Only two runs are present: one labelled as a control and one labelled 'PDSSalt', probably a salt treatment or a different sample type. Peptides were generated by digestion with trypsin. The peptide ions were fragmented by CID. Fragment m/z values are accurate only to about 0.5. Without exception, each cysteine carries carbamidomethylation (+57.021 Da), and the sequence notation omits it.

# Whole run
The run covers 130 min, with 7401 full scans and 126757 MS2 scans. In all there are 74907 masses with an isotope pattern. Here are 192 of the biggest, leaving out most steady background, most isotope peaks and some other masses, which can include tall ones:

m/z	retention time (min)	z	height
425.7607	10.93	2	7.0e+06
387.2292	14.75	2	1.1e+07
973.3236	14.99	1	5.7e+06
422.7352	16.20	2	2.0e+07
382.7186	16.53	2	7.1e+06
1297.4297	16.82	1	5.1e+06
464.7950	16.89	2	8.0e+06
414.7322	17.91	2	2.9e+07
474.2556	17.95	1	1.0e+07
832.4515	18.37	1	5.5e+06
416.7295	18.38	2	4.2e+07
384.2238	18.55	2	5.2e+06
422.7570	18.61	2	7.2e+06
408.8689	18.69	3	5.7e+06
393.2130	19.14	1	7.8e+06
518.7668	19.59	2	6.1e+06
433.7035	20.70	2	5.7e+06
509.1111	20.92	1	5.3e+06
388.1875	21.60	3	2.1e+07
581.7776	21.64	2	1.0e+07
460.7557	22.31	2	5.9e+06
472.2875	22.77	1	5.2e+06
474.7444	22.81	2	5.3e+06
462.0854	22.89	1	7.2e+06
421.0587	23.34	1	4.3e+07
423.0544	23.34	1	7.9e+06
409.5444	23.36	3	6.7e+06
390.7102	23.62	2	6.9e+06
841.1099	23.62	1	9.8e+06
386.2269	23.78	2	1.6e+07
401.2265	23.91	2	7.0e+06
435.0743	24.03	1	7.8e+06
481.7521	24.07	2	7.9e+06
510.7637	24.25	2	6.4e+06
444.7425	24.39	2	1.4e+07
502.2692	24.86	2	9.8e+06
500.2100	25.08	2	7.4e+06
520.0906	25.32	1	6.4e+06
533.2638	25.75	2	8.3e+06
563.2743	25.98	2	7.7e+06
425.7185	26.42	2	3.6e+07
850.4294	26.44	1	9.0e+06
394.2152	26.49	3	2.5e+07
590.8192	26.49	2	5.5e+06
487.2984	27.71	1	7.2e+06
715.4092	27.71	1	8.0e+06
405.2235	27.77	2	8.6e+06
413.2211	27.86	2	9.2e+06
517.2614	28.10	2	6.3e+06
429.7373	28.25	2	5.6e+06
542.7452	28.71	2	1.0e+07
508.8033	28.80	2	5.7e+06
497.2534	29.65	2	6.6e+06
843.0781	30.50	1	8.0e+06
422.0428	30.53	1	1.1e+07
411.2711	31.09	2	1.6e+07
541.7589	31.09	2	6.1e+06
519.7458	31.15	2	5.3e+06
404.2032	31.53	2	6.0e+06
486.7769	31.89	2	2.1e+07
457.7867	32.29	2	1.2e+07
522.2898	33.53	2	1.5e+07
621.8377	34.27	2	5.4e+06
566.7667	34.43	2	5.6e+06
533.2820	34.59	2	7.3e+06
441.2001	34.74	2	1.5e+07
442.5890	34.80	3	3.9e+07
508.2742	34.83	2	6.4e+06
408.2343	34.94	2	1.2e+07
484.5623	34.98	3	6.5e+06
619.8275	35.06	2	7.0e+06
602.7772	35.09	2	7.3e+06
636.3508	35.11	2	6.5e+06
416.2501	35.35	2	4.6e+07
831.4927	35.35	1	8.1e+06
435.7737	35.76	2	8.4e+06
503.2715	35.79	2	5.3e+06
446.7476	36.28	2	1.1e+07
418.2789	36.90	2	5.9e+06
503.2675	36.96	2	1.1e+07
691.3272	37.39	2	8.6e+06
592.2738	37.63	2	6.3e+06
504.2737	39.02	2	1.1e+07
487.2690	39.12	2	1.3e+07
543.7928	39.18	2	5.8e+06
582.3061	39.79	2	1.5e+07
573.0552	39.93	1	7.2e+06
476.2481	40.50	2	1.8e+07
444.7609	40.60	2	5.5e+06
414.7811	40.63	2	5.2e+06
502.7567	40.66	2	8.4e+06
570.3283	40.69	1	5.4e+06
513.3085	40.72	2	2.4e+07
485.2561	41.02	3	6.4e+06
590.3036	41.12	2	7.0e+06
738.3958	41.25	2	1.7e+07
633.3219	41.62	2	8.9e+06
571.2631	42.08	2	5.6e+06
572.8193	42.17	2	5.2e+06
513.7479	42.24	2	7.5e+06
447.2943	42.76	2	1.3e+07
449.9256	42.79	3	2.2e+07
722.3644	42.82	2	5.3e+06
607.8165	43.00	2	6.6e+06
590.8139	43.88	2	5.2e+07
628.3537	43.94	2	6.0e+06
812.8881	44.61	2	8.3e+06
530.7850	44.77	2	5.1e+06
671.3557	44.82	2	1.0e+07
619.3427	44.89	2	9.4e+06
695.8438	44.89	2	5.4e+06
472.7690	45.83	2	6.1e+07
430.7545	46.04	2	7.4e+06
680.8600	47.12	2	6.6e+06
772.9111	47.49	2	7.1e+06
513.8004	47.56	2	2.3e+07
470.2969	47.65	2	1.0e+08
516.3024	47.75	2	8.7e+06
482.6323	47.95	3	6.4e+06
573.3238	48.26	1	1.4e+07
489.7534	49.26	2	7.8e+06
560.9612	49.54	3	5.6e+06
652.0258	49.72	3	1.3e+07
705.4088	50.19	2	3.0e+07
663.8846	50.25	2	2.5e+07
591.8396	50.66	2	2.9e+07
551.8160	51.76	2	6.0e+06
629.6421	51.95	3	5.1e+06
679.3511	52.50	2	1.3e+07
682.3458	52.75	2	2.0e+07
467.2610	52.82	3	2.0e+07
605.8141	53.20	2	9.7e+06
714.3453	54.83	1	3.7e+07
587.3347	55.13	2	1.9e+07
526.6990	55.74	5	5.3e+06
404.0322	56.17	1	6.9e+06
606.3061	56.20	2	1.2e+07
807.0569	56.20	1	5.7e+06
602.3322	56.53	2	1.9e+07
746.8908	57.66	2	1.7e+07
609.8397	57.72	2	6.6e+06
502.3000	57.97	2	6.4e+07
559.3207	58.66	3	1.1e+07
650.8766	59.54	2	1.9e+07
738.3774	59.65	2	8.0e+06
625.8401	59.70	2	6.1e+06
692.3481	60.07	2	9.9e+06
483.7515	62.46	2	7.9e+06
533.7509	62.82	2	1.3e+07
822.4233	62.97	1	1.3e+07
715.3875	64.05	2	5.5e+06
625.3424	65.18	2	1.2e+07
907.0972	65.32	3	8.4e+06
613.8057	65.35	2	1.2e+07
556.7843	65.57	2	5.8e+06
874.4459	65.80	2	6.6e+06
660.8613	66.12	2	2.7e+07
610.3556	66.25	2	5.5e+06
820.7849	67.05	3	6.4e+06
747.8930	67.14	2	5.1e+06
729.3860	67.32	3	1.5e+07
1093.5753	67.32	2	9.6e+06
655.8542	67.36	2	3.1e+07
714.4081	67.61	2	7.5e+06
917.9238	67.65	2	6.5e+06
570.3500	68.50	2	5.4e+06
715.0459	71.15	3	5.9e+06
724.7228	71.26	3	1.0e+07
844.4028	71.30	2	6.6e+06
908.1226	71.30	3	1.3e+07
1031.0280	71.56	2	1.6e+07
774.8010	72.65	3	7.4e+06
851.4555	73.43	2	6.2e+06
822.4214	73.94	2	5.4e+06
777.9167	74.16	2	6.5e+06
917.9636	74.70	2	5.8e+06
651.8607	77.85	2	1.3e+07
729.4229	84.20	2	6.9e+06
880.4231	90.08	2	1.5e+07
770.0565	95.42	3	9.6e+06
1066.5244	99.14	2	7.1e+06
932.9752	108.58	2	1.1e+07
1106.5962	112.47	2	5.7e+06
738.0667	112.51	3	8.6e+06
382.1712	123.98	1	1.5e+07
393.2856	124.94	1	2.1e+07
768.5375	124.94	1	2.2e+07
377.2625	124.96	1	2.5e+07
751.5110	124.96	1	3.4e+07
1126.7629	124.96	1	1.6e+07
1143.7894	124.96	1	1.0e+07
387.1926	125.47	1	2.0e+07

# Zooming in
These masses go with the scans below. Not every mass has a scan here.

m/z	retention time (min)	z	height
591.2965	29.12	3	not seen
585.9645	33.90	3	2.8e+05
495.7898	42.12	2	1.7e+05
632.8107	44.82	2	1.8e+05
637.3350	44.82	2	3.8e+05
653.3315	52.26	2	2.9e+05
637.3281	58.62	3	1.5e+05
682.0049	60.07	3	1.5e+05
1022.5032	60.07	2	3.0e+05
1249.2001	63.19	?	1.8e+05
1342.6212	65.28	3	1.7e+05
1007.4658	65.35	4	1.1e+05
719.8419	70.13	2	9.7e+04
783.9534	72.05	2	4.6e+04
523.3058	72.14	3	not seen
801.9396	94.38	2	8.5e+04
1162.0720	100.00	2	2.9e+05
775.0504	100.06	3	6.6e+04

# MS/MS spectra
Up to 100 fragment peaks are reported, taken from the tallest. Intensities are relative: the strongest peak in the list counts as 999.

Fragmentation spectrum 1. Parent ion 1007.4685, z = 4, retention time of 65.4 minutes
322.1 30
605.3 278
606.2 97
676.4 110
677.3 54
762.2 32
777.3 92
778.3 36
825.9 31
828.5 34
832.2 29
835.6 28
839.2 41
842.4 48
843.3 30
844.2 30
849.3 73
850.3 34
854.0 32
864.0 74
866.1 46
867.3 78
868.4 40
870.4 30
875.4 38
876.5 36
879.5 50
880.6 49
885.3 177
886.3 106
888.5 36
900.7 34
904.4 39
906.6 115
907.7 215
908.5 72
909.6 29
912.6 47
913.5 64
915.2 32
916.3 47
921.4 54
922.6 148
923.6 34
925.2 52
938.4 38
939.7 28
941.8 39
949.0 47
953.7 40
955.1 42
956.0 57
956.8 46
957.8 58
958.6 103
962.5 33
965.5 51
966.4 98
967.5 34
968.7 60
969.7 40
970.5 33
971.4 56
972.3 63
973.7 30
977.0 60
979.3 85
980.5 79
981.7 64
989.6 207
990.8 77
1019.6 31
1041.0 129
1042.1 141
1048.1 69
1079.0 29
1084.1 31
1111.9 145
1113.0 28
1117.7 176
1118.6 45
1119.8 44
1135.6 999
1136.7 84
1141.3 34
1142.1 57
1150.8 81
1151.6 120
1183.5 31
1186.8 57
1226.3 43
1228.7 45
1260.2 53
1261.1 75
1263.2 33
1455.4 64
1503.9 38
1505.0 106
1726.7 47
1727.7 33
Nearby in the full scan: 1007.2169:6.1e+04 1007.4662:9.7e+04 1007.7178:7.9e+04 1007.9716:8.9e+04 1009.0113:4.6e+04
Possible peptides:
  EPEAEETVPAAEESDAAPEETEEKPEIVIETAPADFR at M+1 90%
Peak assignments: y2 at 322.1; y5 at 605.3; y6 at 676.4; y7 at 777.3; y8 at 906.6; y9 at 1019.6; y16^2+ at 922.6; y20^2+ at 1150.8; b8 at 885.3; b17 at 1726.7; b19^2+ at 977.0; y8-18 at 888.5; y5 isotope at 606.2; y6 isotope at 677.3; y7 isotope at 778.3; b8 isotope at 886.3; b17 isotope at 1727.7

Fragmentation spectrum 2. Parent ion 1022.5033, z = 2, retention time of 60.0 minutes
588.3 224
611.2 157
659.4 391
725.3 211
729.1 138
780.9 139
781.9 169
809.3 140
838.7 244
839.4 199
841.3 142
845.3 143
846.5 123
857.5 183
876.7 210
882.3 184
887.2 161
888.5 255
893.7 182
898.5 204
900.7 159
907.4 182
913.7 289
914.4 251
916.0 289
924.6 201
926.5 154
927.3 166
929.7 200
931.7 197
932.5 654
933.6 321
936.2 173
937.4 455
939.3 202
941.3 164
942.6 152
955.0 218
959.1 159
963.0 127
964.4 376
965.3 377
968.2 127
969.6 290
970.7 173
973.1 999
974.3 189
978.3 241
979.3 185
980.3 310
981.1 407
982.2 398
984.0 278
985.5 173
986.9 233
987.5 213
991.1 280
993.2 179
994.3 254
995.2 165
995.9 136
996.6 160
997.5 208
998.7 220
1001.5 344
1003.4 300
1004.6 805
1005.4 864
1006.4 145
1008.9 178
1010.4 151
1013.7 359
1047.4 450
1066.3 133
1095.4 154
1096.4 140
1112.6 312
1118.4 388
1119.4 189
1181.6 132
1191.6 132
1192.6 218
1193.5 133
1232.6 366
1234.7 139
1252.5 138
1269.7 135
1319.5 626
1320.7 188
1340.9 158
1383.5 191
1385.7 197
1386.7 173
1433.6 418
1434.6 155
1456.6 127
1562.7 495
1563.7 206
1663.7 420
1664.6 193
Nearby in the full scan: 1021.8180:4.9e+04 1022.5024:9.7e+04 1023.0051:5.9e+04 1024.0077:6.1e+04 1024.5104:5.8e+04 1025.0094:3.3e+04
Possible peptides:
  VPALTENSNADCLAEQLAK 99%
Peak assignments: y5 at 588.3; y6 at 659.4; y8 at 932.5; y9 at 1047.4; y10 at 1118.4; y11 at 1232.6; y12 at 1319.5; y13 at 1433.6; y14 at 1562.7; y14^2+ at 781.9; y15 at 1663.7; y17^2+ at 924.6; y18^2+ at 973.1; b6 at 611.2; b7 at 725.3; b9 at 926.5; b10 at 997.5; b11 at 1112.6; b13 at 1385.7; b14 at 1456.6; b11-17 at 1095.4; precursor-18^2+ at 1013.7; y8 isotope at 933.6; y10 isotope at 1119.4; y12 isotope at 1320.7; b13 isotope at 1386.7; y13 isotope at 1434.6; y14 isotope at 1563.7; y15 isotope at 1664.6

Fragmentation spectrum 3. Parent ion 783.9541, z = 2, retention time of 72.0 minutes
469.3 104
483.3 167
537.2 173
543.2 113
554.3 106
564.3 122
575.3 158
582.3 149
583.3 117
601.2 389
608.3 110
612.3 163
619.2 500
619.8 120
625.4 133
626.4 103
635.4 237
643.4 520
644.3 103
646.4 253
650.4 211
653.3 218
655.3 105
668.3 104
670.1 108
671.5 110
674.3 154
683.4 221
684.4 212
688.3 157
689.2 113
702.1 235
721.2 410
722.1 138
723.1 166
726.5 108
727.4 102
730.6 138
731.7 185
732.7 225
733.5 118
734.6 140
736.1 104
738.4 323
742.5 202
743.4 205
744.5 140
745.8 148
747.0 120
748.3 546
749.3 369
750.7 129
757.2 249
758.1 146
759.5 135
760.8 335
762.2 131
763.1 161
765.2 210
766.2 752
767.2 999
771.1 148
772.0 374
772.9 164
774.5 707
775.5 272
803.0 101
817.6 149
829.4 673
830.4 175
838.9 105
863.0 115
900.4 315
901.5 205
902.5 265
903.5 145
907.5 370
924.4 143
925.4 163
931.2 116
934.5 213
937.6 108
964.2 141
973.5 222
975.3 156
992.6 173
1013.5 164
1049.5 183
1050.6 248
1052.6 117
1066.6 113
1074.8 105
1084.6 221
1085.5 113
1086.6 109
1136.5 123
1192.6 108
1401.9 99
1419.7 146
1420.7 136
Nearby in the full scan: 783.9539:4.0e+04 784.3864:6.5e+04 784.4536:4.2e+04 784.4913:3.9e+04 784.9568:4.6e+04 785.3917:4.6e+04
Possible peptides:
  ALANLALAWPNTIAK 80%
Peak assignments: y6 at 643.4; y7 at 829.4; y8 at 900.4; y9 at 1013.5; y10 at 1084.6; y14^2+ at 748.3; b5 at 483.3; b6 at 554.3; b8 at 738.4; b9 at 924.4; b6-17 at 537.2; b7-17 at 650.4; precursor-18^2+ at 774.5; y6 isotope at 644.3; y7 isotope at 830.4; y8 isotope at 901.5; y10 isotope at 1085.5

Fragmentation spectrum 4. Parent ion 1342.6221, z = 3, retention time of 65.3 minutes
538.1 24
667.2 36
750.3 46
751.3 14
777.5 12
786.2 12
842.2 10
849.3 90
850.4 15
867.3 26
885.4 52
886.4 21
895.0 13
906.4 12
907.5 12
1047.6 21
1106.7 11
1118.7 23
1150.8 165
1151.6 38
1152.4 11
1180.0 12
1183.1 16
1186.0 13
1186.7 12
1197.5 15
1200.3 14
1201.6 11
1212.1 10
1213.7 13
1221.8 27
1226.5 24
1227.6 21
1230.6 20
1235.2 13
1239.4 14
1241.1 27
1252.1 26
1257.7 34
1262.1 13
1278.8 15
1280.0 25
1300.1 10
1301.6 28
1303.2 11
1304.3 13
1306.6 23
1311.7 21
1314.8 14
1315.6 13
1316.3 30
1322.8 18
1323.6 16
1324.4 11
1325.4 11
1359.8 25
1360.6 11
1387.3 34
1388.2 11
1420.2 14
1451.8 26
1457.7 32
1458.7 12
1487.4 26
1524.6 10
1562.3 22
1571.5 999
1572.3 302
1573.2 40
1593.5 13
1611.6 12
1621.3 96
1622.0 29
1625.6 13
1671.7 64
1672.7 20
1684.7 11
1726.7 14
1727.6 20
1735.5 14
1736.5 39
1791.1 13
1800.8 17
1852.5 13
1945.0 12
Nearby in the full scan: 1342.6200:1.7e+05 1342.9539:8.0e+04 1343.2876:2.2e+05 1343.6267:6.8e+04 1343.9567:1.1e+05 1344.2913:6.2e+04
Possible peptides:
  EPEAEETVPAAEESDAAPEETEEKPEIVIETAPADFR 99%
Peak assignments: y10 at 1118.7; y13 at 1457.7; y20^2+ at 1150.8; y22^2+ at 1221.8; y25^2+ at 1387.3; y27^2+ at 1487.4; y29^2+ at 1571.5; y30^2+ at 1621.3; y31^2+ at 1671.7; b8 at 885.4; y29-18^2+ at 1562.3; b5-18 at 538.1; b6-18 at 667.2; b8-18 at 867.3; y15-18^2+ or y15-17^2+ at 849.3; b8 isotope at 886.4; y13 isotope at 1458.7

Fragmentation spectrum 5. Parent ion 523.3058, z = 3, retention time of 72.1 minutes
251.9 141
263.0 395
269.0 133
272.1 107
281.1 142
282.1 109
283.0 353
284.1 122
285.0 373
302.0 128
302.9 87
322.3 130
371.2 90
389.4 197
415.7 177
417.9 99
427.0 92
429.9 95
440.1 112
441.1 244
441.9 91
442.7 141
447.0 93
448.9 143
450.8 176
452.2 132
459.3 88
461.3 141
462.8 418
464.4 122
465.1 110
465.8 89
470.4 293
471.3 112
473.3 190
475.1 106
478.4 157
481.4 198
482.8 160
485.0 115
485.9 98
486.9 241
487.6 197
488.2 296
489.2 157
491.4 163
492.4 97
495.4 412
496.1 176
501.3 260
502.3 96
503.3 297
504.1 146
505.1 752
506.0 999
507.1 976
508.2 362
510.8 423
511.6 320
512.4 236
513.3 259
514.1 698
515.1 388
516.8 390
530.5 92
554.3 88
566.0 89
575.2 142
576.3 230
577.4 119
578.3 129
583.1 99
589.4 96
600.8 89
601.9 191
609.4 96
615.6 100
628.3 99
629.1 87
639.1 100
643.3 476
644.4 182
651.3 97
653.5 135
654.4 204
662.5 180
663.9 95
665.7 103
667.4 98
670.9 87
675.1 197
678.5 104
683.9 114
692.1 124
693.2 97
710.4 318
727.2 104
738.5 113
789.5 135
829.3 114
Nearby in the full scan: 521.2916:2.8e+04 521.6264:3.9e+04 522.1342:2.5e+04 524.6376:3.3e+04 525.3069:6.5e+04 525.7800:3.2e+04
Possible peptides: not identified

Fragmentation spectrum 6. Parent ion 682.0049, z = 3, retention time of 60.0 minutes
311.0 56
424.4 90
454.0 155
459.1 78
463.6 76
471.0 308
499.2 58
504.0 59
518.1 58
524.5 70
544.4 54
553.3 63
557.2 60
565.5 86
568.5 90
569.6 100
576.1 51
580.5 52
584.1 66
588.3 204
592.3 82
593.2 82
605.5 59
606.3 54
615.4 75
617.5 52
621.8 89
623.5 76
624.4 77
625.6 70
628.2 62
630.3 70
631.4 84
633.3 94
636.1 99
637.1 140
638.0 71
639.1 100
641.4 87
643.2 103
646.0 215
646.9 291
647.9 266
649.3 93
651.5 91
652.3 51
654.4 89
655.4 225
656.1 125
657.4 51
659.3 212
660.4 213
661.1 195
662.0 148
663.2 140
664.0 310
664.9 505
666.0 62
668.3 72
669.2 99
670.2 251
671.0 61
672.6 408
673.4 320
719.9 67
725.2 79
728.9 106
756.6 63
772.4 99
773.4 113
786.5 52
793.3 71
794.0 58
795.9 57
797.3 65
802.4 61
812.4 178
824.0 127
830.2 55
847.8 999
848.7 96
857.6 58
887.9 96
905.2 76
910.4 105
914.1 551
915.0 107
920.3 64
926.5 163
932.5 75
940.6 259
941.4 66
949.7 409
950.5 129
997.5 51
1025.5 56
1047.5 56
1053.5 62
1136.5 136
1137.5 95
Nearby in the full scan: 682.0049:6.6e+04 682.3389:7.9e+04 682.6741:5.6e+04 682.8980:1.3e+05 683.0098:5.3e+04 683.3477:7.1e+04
The same neutral mass as scan 2, at another charge and at about the same time. Recurring here: that scan's b7, b9, b10, y5, y6, y8 and y9.
Possible peptides:
  VPALTENSNADCLAEQLAK 99%
Peak assignments: y4 at 459.1; y5 at 588.3; y6 at 659.3; y7 at 772.4; y8 at 932.5; y9 at 1047.5; y9^2+ at 524.5; y12^2+ at 660.4; b7 at 725.2; b8 at 812.4; b9 at 926.5; b10 at 997.5; b12^2+ at 637.1; b14^2+ at 728.9; b17^2+ at 914.1; b18^2+ at 949.7; y6-18 at 641.4; b6-18 at 593.2; b18-18^2+ at 940.6

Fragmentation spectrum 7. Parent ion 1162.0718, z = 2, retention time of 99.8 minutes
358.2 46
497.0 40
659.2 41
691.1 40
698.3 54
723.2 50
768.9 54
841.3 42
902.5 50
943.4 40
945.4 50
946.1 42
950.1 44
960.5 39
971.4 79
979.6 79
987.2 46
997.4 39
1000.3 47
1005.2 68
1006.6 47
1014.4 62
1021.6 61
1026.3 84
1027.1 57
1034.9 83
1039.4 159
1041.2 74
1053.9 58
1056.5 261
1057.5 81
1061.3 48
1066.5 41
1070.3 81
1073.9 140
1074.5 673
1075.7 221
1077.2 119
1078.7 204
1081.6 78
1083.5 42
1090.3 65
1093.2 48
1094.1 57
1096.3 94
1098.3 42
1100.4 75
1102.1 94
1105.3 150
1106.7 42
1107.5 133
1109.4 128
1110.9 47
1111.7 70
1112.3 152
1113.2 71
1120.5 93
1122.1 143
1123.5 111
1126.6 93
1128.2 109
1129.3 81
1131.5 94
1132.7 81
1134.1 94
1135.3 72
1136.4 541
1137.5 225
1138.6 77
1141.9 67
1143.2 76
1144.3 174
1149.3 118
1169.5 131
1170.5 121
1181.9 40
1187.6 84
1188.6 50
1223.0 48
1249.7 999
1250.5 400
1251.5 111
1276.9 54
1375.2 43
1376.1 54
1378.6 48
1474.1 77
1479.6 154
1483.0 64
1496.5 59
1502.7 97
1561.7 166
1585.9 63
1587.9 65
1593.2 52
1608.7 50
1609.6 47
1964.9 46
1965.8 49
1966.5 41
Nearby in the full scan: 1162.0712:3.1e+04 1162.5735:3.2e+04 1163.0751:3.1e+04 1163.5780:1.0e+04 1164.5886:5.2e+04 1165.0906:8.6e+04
Possible peptides:
  VNSLTSIETELPFSYYSLPY 90%
Peak assignments: y8 at 1039.4; y9 at 1136.4; y10 at 1249.7; y11 at 1378.6; y12 at 1479.6; y13 at 1608.7; b9 at 945.4; b10 at 1074.5; b11 at 1187.6; b7-17 at 698.3; b10-18 at 1056.5; b11-18 at 1169.5; b10 isotope at 1075.7; y9 isotope at 1137.5; b11 isotope at 1188.6; y10 isotope at 1250.5; y13 isotope at 1609.6

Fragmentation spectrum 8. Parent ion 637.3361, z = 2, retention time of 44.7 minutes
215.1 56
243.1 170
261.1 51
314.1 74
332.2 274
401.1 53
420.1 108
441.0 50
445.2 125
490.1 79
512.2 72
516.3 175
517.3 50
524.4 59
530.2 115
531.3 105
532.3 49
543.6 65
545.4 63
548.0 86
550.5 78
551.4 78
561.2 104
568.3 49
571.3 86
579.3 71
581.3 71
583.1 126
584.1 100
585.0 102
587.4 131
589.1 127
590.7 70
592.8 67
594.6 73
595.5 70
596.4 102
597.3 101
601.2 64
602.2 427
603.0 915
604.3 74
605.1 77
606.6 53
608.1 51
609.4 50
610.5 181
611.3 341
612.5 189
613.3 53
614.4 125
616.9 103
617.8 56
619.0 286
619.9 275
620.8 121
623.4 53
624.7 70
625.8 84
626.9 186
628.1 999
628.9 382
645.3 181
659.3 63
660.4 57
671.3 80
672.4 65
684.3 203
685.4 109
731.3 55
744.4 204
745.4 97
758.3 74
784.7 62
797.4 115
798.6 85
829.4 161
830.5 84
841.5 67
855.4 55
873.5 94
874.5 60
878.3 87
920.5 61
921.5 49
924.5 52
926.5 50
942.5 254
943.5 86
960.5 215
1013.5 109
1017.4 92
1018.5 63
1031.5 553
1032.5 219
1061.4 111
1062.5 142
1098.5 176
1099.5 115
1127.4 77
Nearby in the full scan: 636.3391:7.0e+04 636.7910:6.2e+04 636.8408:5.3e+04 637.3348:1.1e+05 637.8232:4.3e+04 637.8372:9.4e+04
Possible peptides:
  LEASEVEAIANK 99%
Peak assignments: y2 at 261.1; y3 at 332.2; y4 at 445.2; y5 at 516.3; y6 at 645.3; y7 at 744.4; y8 at 873.5; y9 at 960.5; y10 at 1031.5; b2 at 243.1; b4 at 401.1; b5 at 530.2; b7 at 758.3; b8 at 829.4; b9 at 942.5; b10 at 1013.5; y8-18 at 855.4; b5-18 at 512.2; b6-18 at 611.3; b9-18 at 924.5; a2 at 215.1; precursor-18^2+ at 628.1; y5 isotope at 517.3; y7 isotope at 745.4; b8 isotope at 830.5; y8 isotope at 874.5; y10 isotope at 1032.5

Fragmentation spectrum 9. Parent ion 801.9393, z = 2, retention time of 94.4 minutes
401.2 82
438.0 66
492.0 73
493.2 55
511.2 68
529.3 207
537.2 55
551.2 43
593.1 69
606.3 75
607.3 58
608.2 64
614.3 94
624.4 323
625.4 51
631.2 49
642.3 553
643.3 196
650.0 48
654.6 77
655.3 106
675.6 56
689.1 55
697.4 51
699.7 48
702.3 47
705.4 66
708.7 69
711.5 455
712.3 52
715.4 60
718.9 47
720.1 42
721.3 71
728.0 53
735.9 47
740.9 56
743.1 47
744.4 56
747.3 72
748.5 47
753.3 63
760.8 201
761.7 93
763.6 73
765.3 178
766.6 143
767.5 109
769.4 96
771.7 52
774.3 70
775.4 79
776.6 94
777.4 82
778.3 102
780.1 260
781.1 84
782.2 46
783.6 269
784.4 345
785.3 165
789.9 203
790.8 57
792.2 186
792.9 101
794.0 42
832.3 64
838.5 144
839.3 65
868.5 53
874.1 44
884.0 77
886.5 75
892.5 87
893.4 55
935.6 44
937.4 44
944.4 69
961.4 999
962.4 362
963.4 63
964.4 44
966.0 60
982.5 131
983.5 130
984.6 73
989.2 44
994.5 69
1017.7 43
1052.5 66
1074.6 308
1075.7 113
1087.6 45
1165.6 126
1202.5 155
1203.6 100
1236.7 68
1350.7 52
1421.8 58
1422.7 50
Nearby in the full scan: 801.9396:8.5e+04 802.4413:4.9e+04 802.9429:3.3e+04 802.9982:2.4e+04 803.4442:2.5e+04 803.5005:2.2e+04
Possible peptides:
  SSILGALPVDVIANAY 99%
Peak assignments: y5 at 551.2; y7 at 765.3; y9 at 961.4; y10 at 1074.6; y12 at 1202.5; b4 at 401.2; b6 at 529.3; b7 at 642.3; b9 at 838.5; b11 at 1052.5; b12 at 1165.6; b13 at 1236.7; b14 at 1350.7; b15 at 1421.8; y7-18 at 747.3; y9-17 at 944.4; b6-18 at 511.2; b7-18 at 624.4; b8-18 at 721.3; b10-18 at 935.6; a7 at 614.3; precursor-18^2+ at 792.9; b7-18 isotope at 625.4; b7 isotope at 643.3; b9 isotope at 839.3; y9 isotope at 962.4; y10 isotope at 1075.7; y12 isotope at 1203.6; b15 isotope at 1422.7

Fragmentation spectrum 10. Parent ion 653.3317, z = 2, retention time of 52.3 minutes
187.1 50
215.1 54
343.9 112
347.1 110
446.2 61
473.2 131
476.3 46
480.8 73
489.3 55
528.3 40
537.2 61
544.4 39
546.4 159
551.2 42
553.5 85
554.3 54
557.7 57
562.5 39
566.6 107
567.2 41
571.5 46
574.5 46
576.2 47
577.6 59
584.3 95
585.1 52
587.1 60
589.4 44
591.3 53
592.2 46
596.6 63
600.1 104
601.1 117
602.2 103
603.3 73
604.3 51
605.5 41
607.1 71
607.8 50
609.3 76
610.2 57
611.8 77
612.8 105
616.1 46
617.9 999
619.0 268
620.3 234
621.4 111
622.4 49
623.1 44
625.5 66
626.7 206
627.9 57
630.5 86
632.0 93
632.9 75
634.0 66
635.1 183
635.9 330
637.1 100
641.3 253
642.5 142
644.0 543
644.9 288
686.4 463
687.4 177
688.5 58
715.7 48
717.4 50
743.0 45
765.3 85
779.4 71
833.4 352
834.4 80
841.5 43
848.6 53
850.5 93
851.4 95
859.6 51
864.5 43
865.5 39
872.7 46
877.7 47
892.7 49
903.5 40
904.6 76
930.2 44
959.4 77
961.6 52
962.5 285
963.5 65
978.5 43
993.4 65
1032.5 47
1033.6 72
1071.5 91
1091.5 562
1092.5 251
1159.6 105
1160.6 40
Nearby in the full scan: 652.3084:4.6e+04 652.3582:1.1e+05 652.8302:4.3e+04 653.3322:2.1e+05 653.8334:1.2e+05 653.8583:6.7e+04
Possible peptides:
  TLEEFPLEAEK 99%
Peak assignments: y3 at 347.1; y4 at 476.3; y5 at 589.4; y6 at 686.4; y6^2+ at 343.9; y7 at 833.4; y8 at 962.5; y9 at 1091.5; y9^2+ at 546.4; b2 at 215.1; b4 at 473.2; b5 at 620.3; b6 at 717.4; b8 at 959.4; b10 at 1159.6; a2 at 187.1; precursor-18^2+ at 644.0; b5 isotope at 621.4; y6 isotope at 687.4; y7 isotope at 834.4; y8 isotope at 963.5; y9 isotope at 1092.5; b10 isotope at 1160.6

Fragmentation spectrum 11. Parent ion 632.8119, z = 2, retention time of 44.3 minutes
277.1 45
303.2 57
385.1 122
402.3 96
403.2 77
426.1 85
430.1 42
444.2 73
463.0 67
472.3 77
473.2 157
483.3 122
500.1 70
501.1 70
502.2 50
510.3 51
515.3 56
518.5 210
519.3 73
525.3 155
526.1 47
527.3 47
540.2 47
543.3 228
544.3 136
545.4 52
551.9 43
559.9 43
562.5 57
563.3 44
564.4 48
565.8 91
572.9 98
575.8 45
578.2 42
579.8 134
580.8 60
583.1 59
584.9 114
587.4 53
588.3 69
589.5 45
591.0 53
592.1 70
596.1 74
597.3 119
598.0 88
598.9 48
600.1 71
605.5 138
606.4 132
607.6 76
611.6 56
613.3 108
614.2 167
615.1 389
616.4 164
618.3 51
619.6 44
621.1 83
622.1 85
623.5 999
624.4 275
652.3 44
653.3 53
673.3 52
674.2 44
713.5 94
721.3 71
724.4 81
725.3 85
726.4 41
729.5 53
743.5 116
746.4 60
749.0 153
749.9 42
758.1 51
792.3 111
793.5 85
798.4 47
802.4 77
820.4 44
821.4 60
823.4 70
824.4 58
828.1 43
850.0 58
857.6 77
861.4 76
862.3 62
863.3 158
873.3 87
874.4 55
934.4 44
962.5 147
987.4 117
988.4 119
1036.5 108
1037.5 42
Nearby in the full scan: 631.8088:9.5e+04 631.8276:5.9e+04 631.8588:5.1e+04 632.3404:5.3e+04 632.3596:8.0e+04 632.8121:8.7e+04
Possible peptides:
  DLYAEEAAVQR 99%
Peak assignments: y2 at 303.2; y3 at 402.3; y4 at 473.2; y5 at 544.3; y6 at 673.3; y7 at 802.4; y8 at 873.3; y9 at 1036.5; b6 at 721.3; b7 at 792.3; b8 at 863.3; b9 at 962.5; y3-17 at 385.1; a9 at 934.4; precursor-18^2+ at 623.5; y5 isotope at 545.4; y8 isotope at 874.4; y9 isotope at 1037.5

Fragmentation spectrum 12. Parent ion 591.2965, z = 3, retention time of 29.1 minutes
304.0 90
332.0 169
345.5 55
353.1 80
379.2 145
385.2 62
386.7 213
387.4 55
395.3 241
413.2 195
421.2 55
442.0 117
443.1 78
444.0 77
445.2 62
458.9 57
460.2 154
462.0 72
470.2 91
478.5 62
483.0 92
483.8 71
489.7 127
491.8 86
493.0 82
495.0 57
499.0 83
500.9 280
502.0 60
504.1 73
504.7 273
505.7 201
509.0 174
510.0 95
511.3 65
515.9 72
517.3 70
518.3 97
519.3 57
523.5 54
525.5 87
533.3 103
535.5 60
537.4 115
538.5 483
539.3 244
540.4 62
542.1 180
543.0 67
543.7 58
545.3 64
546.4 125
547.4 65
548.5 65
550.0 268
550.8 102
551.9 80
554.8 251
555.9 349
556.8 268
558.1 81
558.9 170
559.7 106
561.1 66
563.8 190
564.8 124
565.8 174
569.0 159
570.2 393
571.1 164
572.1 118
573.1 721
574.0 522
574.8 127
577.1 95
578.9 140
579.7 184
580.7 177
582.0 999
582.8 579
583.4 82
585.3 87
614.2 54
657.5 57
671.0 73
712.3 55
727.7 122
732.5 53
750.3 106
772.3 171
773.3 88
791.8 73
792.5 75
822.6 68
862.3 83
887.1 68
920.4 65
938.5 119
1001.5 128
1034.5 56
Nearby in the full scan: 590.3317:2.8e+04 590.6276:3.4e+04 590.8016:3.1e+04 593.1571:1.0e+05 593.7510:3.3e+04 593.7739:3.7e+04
Possible peptides:
  M[Oxidation]GNIRPVTDPSQGEVR 90%
Peak assignments: y4 at 460.2; y7 at 772.3; y12^2+ at 671.0; y13^2+ at 727.7; b9^2+ at 500.9; y3-18 at 385.2; b5-18 or y5-18 at 570.2; y7 isotope at 773.3

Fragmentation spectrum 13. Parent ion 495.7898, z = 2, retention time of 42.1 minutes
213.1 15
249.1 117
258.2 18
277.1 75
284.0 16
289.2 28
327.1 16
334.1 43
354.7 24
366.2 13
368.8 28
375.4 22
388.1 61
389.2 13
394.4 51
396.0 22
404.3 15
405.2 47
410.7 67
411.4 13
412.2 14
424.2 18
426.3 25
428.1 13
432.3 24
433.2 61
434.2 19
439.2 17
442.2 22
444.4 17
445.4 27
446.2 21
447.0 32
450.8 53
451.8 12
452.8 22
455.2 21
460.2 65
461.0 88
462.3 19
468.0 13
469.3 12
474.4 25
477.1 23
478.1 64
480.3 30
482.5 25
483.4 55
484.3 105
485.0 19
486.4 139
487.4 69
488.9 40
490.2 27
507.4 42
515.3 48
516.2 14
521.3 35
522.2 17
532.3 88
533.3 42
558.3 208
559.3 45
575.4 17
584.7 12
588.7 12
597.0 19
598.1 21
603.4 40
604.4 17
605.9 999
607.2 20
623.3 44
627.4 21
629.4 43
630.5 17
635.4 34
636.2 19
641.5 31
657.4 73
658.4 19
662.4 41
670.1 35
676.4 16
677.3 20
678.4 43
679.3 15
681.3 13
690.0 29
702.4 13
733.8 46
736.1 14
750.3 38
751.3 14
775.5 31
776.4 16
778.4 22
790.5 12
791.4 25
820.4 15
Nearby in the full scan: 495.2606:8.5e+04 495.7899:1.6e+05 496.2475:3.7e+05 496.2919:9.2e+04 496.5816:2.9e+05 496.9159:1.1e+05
Possible peptides:
  LGYVGIVNR 99%
Peak assignments: y2 at 289.2; y3 at 388.1; y5 at 558.3; y6 at 657.4; b3 at 334.1; b4 at 433.2; b5 at 490.2; b6 at 603.4; y4-17 at 484.3; precursor-18^2+ at 486.4; y3 isotope at 389.2; b4 isotope at 434.2; y5 isotope at 559.3; b6 isotope at 604.4; y6 isotope at 658.4

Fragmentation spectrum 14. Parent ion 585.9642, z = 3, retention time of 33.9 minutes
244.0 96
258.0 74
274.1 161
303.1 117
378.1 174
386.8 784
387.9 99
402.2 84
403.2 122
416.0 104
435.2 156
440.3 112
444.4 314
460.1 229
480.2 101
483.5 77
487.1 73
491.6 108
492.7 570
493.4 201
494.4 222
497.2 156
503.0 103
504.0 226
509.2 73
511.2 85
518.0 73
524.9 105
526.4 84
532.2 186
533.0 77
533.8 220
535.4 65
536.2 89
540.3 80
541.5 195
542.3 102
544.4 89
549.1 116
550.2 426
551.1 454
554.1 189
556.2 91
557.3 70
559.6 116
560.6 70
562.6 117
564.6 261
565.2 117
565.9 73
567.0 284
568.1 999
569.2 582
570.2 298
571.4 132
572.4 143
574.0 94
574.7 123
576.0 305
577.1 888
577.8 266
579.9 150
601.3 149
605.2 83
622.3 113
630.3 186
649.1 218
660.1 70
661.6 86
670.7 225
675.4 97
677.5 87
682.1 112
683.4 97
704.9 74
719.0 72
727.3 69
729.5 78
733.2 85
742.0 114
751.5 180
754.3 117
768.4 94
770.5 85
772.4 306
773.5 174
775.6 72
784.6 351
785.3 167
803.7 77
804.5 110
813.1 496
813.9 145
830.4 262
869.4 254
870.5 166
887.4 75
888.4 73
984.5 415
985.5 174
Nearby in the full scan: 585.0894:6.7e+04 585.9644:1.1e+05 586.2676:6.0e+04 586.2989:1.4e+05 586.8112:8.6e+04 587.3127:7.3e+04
Relative to scan 12, this peptide measures about 16.00 Da lighter. The peaks in common include that scan's y4, y7 and y13^2+. Moved by the same mass, divided by the ion's charge: that scan's b9^2+ to 492.7.
Possible peptides:
  MGNIRPVTDPSQGEVR 99%
Peak assignments: y2 at 274.1; y3 at 403.2; y4 at 460.1; y6 at 675.4; y7 at 772.4; y7^2+ at 386.8; y8 at 887.4; y8^2+ at 444.4; y10^2+ at 544.4; y13^2+ at 727.3; y14^2+ at 784.6; y15^2+ at 813.1; b3 at 303.1; b4 at 416.0; b5 at 572.4; b7 at 768.4; b8 at 869.4; b9 at 984.5; b9^2+ at 492.7; b10^2+ at 541.5; b12^2+ at 649.1; b13^2+ at 677.5; b14^2+ at 742.0; y10-18^2+ at 535.4; b8^2+ or y8-18^2+ at 435.2; y7 isotope at 773.5; b8 isotope at 870.5; b9 isotope at 985.5

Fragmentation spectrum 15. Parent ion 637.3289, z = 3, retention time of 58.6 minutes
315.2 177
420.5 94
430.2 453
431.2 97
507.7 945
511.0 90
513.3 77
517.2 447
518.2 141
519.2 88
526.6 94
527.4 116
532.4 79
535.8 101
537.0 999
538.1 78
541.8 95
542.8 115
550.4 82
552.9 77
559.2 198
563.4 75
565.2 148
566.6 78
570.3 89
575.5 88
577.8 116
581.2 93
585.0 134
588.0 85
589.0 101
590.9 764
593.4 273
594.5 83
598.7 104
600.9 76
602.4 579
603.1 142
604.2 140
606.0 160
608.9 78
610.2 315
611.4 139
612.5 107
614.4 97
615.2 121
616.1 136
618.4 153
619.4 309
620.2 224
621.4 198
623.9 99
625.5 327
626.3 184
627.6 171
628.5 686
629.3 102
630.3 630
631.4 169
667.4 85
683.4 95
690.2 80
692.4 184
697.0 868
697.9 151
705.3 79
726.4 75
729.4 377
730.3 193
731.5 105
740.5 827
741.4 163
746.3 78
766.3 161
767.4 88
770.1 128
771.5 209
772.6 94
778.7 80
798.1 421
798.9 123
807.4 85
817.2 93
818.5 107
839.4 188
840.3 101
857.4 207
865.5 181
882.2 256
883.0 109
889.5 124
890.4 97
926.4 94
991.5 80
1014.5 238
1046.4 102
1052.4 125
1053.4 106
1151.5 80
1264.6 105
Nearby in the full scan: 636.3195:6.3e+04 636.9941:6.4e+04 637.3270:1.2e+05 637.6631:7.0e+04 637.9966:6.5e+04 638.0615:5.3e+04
Possible peptides:
  KFQDLGEAYQVLSDPAK at M+1 99%
Peak assignments: y3 at 315.2; y4 at 430.2; y5 at 517.2; y6 at 630.3; y7 at 729.4; y8 at 857.4; y9^2+ at 511.0; b7 at 818.5; b8 at 889.5; b9 at 1052.4; b10^2+ at 590.9; b12^2+ at 697.0; b13^2+ at 740.5; b14^2+ at 798.1; b5-18 at 614.4; b16^2+ or y16-18^2+ at 882.2; y4 isotope at 431.2; y5 isotope at 518.2; y6 isotope at 631.4; y7 isotope at 730.3; b9 isotope at 1053.4

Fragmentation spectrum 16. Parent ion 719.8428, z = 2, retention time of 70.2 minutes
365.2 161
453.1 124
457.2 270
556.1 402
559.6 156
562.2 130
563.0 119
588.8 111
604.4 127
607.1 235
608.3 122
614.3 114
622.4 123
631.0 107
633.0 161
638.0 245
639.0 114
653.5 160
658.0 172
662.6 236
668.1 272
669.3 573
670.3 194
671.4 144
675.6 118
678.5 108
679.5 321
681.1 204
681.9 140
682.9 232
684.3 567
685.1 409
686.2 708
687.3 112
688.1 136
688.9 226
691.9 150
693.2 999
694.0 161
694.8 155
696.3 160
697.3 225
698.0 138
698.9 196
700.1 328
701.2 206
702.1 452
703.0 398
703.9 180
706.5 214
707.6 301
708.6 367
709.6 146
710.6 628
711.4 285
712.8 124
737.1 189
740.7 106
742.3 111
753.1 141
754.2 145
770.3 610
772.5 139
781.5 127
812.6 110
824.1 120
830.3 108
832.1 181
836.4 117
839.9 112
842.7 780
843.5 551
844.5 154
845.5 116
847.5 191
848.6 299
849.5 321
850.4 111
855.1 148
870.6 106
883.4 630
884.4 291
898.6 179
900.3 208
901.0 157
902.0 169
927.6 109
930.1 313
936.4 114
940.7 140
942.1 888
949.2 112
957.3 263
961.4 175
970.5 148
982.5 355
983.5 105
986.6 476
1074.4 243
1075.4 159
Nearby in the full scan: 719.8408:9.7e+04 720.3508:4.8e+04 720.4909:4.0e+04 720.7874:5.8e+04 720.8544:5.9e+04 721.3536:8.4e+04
Possible peptides:
  DPDEVLYEISMK 99%
Peak assignments: y3 at 365.2; y6 at 770.3; y7 at 883.4; y8 at 982.5; b4 at 457.2; b5 at 556.1; b6 at 669.3; b8 at 961.4; b9 at 1074.4; precursor-18^2+ at 710.6; b6 isotope at 670.3; y7 isotope at 884.4; y8 isotope at 983.5; b9 isotope at 1075.4

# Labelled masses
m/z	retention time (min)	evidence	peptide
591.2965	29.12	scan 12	M[Oxidation]GNIRPVTDPSQGEVR
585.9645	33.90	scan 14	MGNIRPVTDPSQGEVR
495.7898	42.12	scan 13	LGYVGIVNR
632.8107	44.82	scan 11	DLYAEEAAVQR
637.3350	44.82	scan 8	LEASEVEAIANK
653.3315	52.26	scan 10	TLEEFPLEAEK
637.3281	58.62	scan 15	KFQDLGEAYQVLSDPAK at M+1
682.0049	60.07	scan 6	VPALTENSNADCLAEQLAK
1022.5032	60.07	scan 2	VPALTENSNADCLAEQLAK
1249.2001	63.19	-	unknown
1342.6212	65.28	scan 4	EPEAEETVPAAEESDAAPEETEEKPEIVIETAPADFR
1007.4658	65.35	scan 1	EPEAEETVPAAEESDAAPEETEEKPEIVIETAPADFR at M+1
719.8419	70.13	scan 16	DPDEVLYEISMK
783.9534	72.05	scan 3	ALANLALAWPNTIAK (uncertain)
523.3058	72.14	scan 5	unknown
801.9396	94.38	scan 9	SSILGALPVDVIANAY
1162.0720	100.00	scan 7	VNSLTSIETELPFSYYSLPY
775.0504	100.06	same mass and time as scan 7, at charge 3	VNSLTSIETELPFSYYSLPY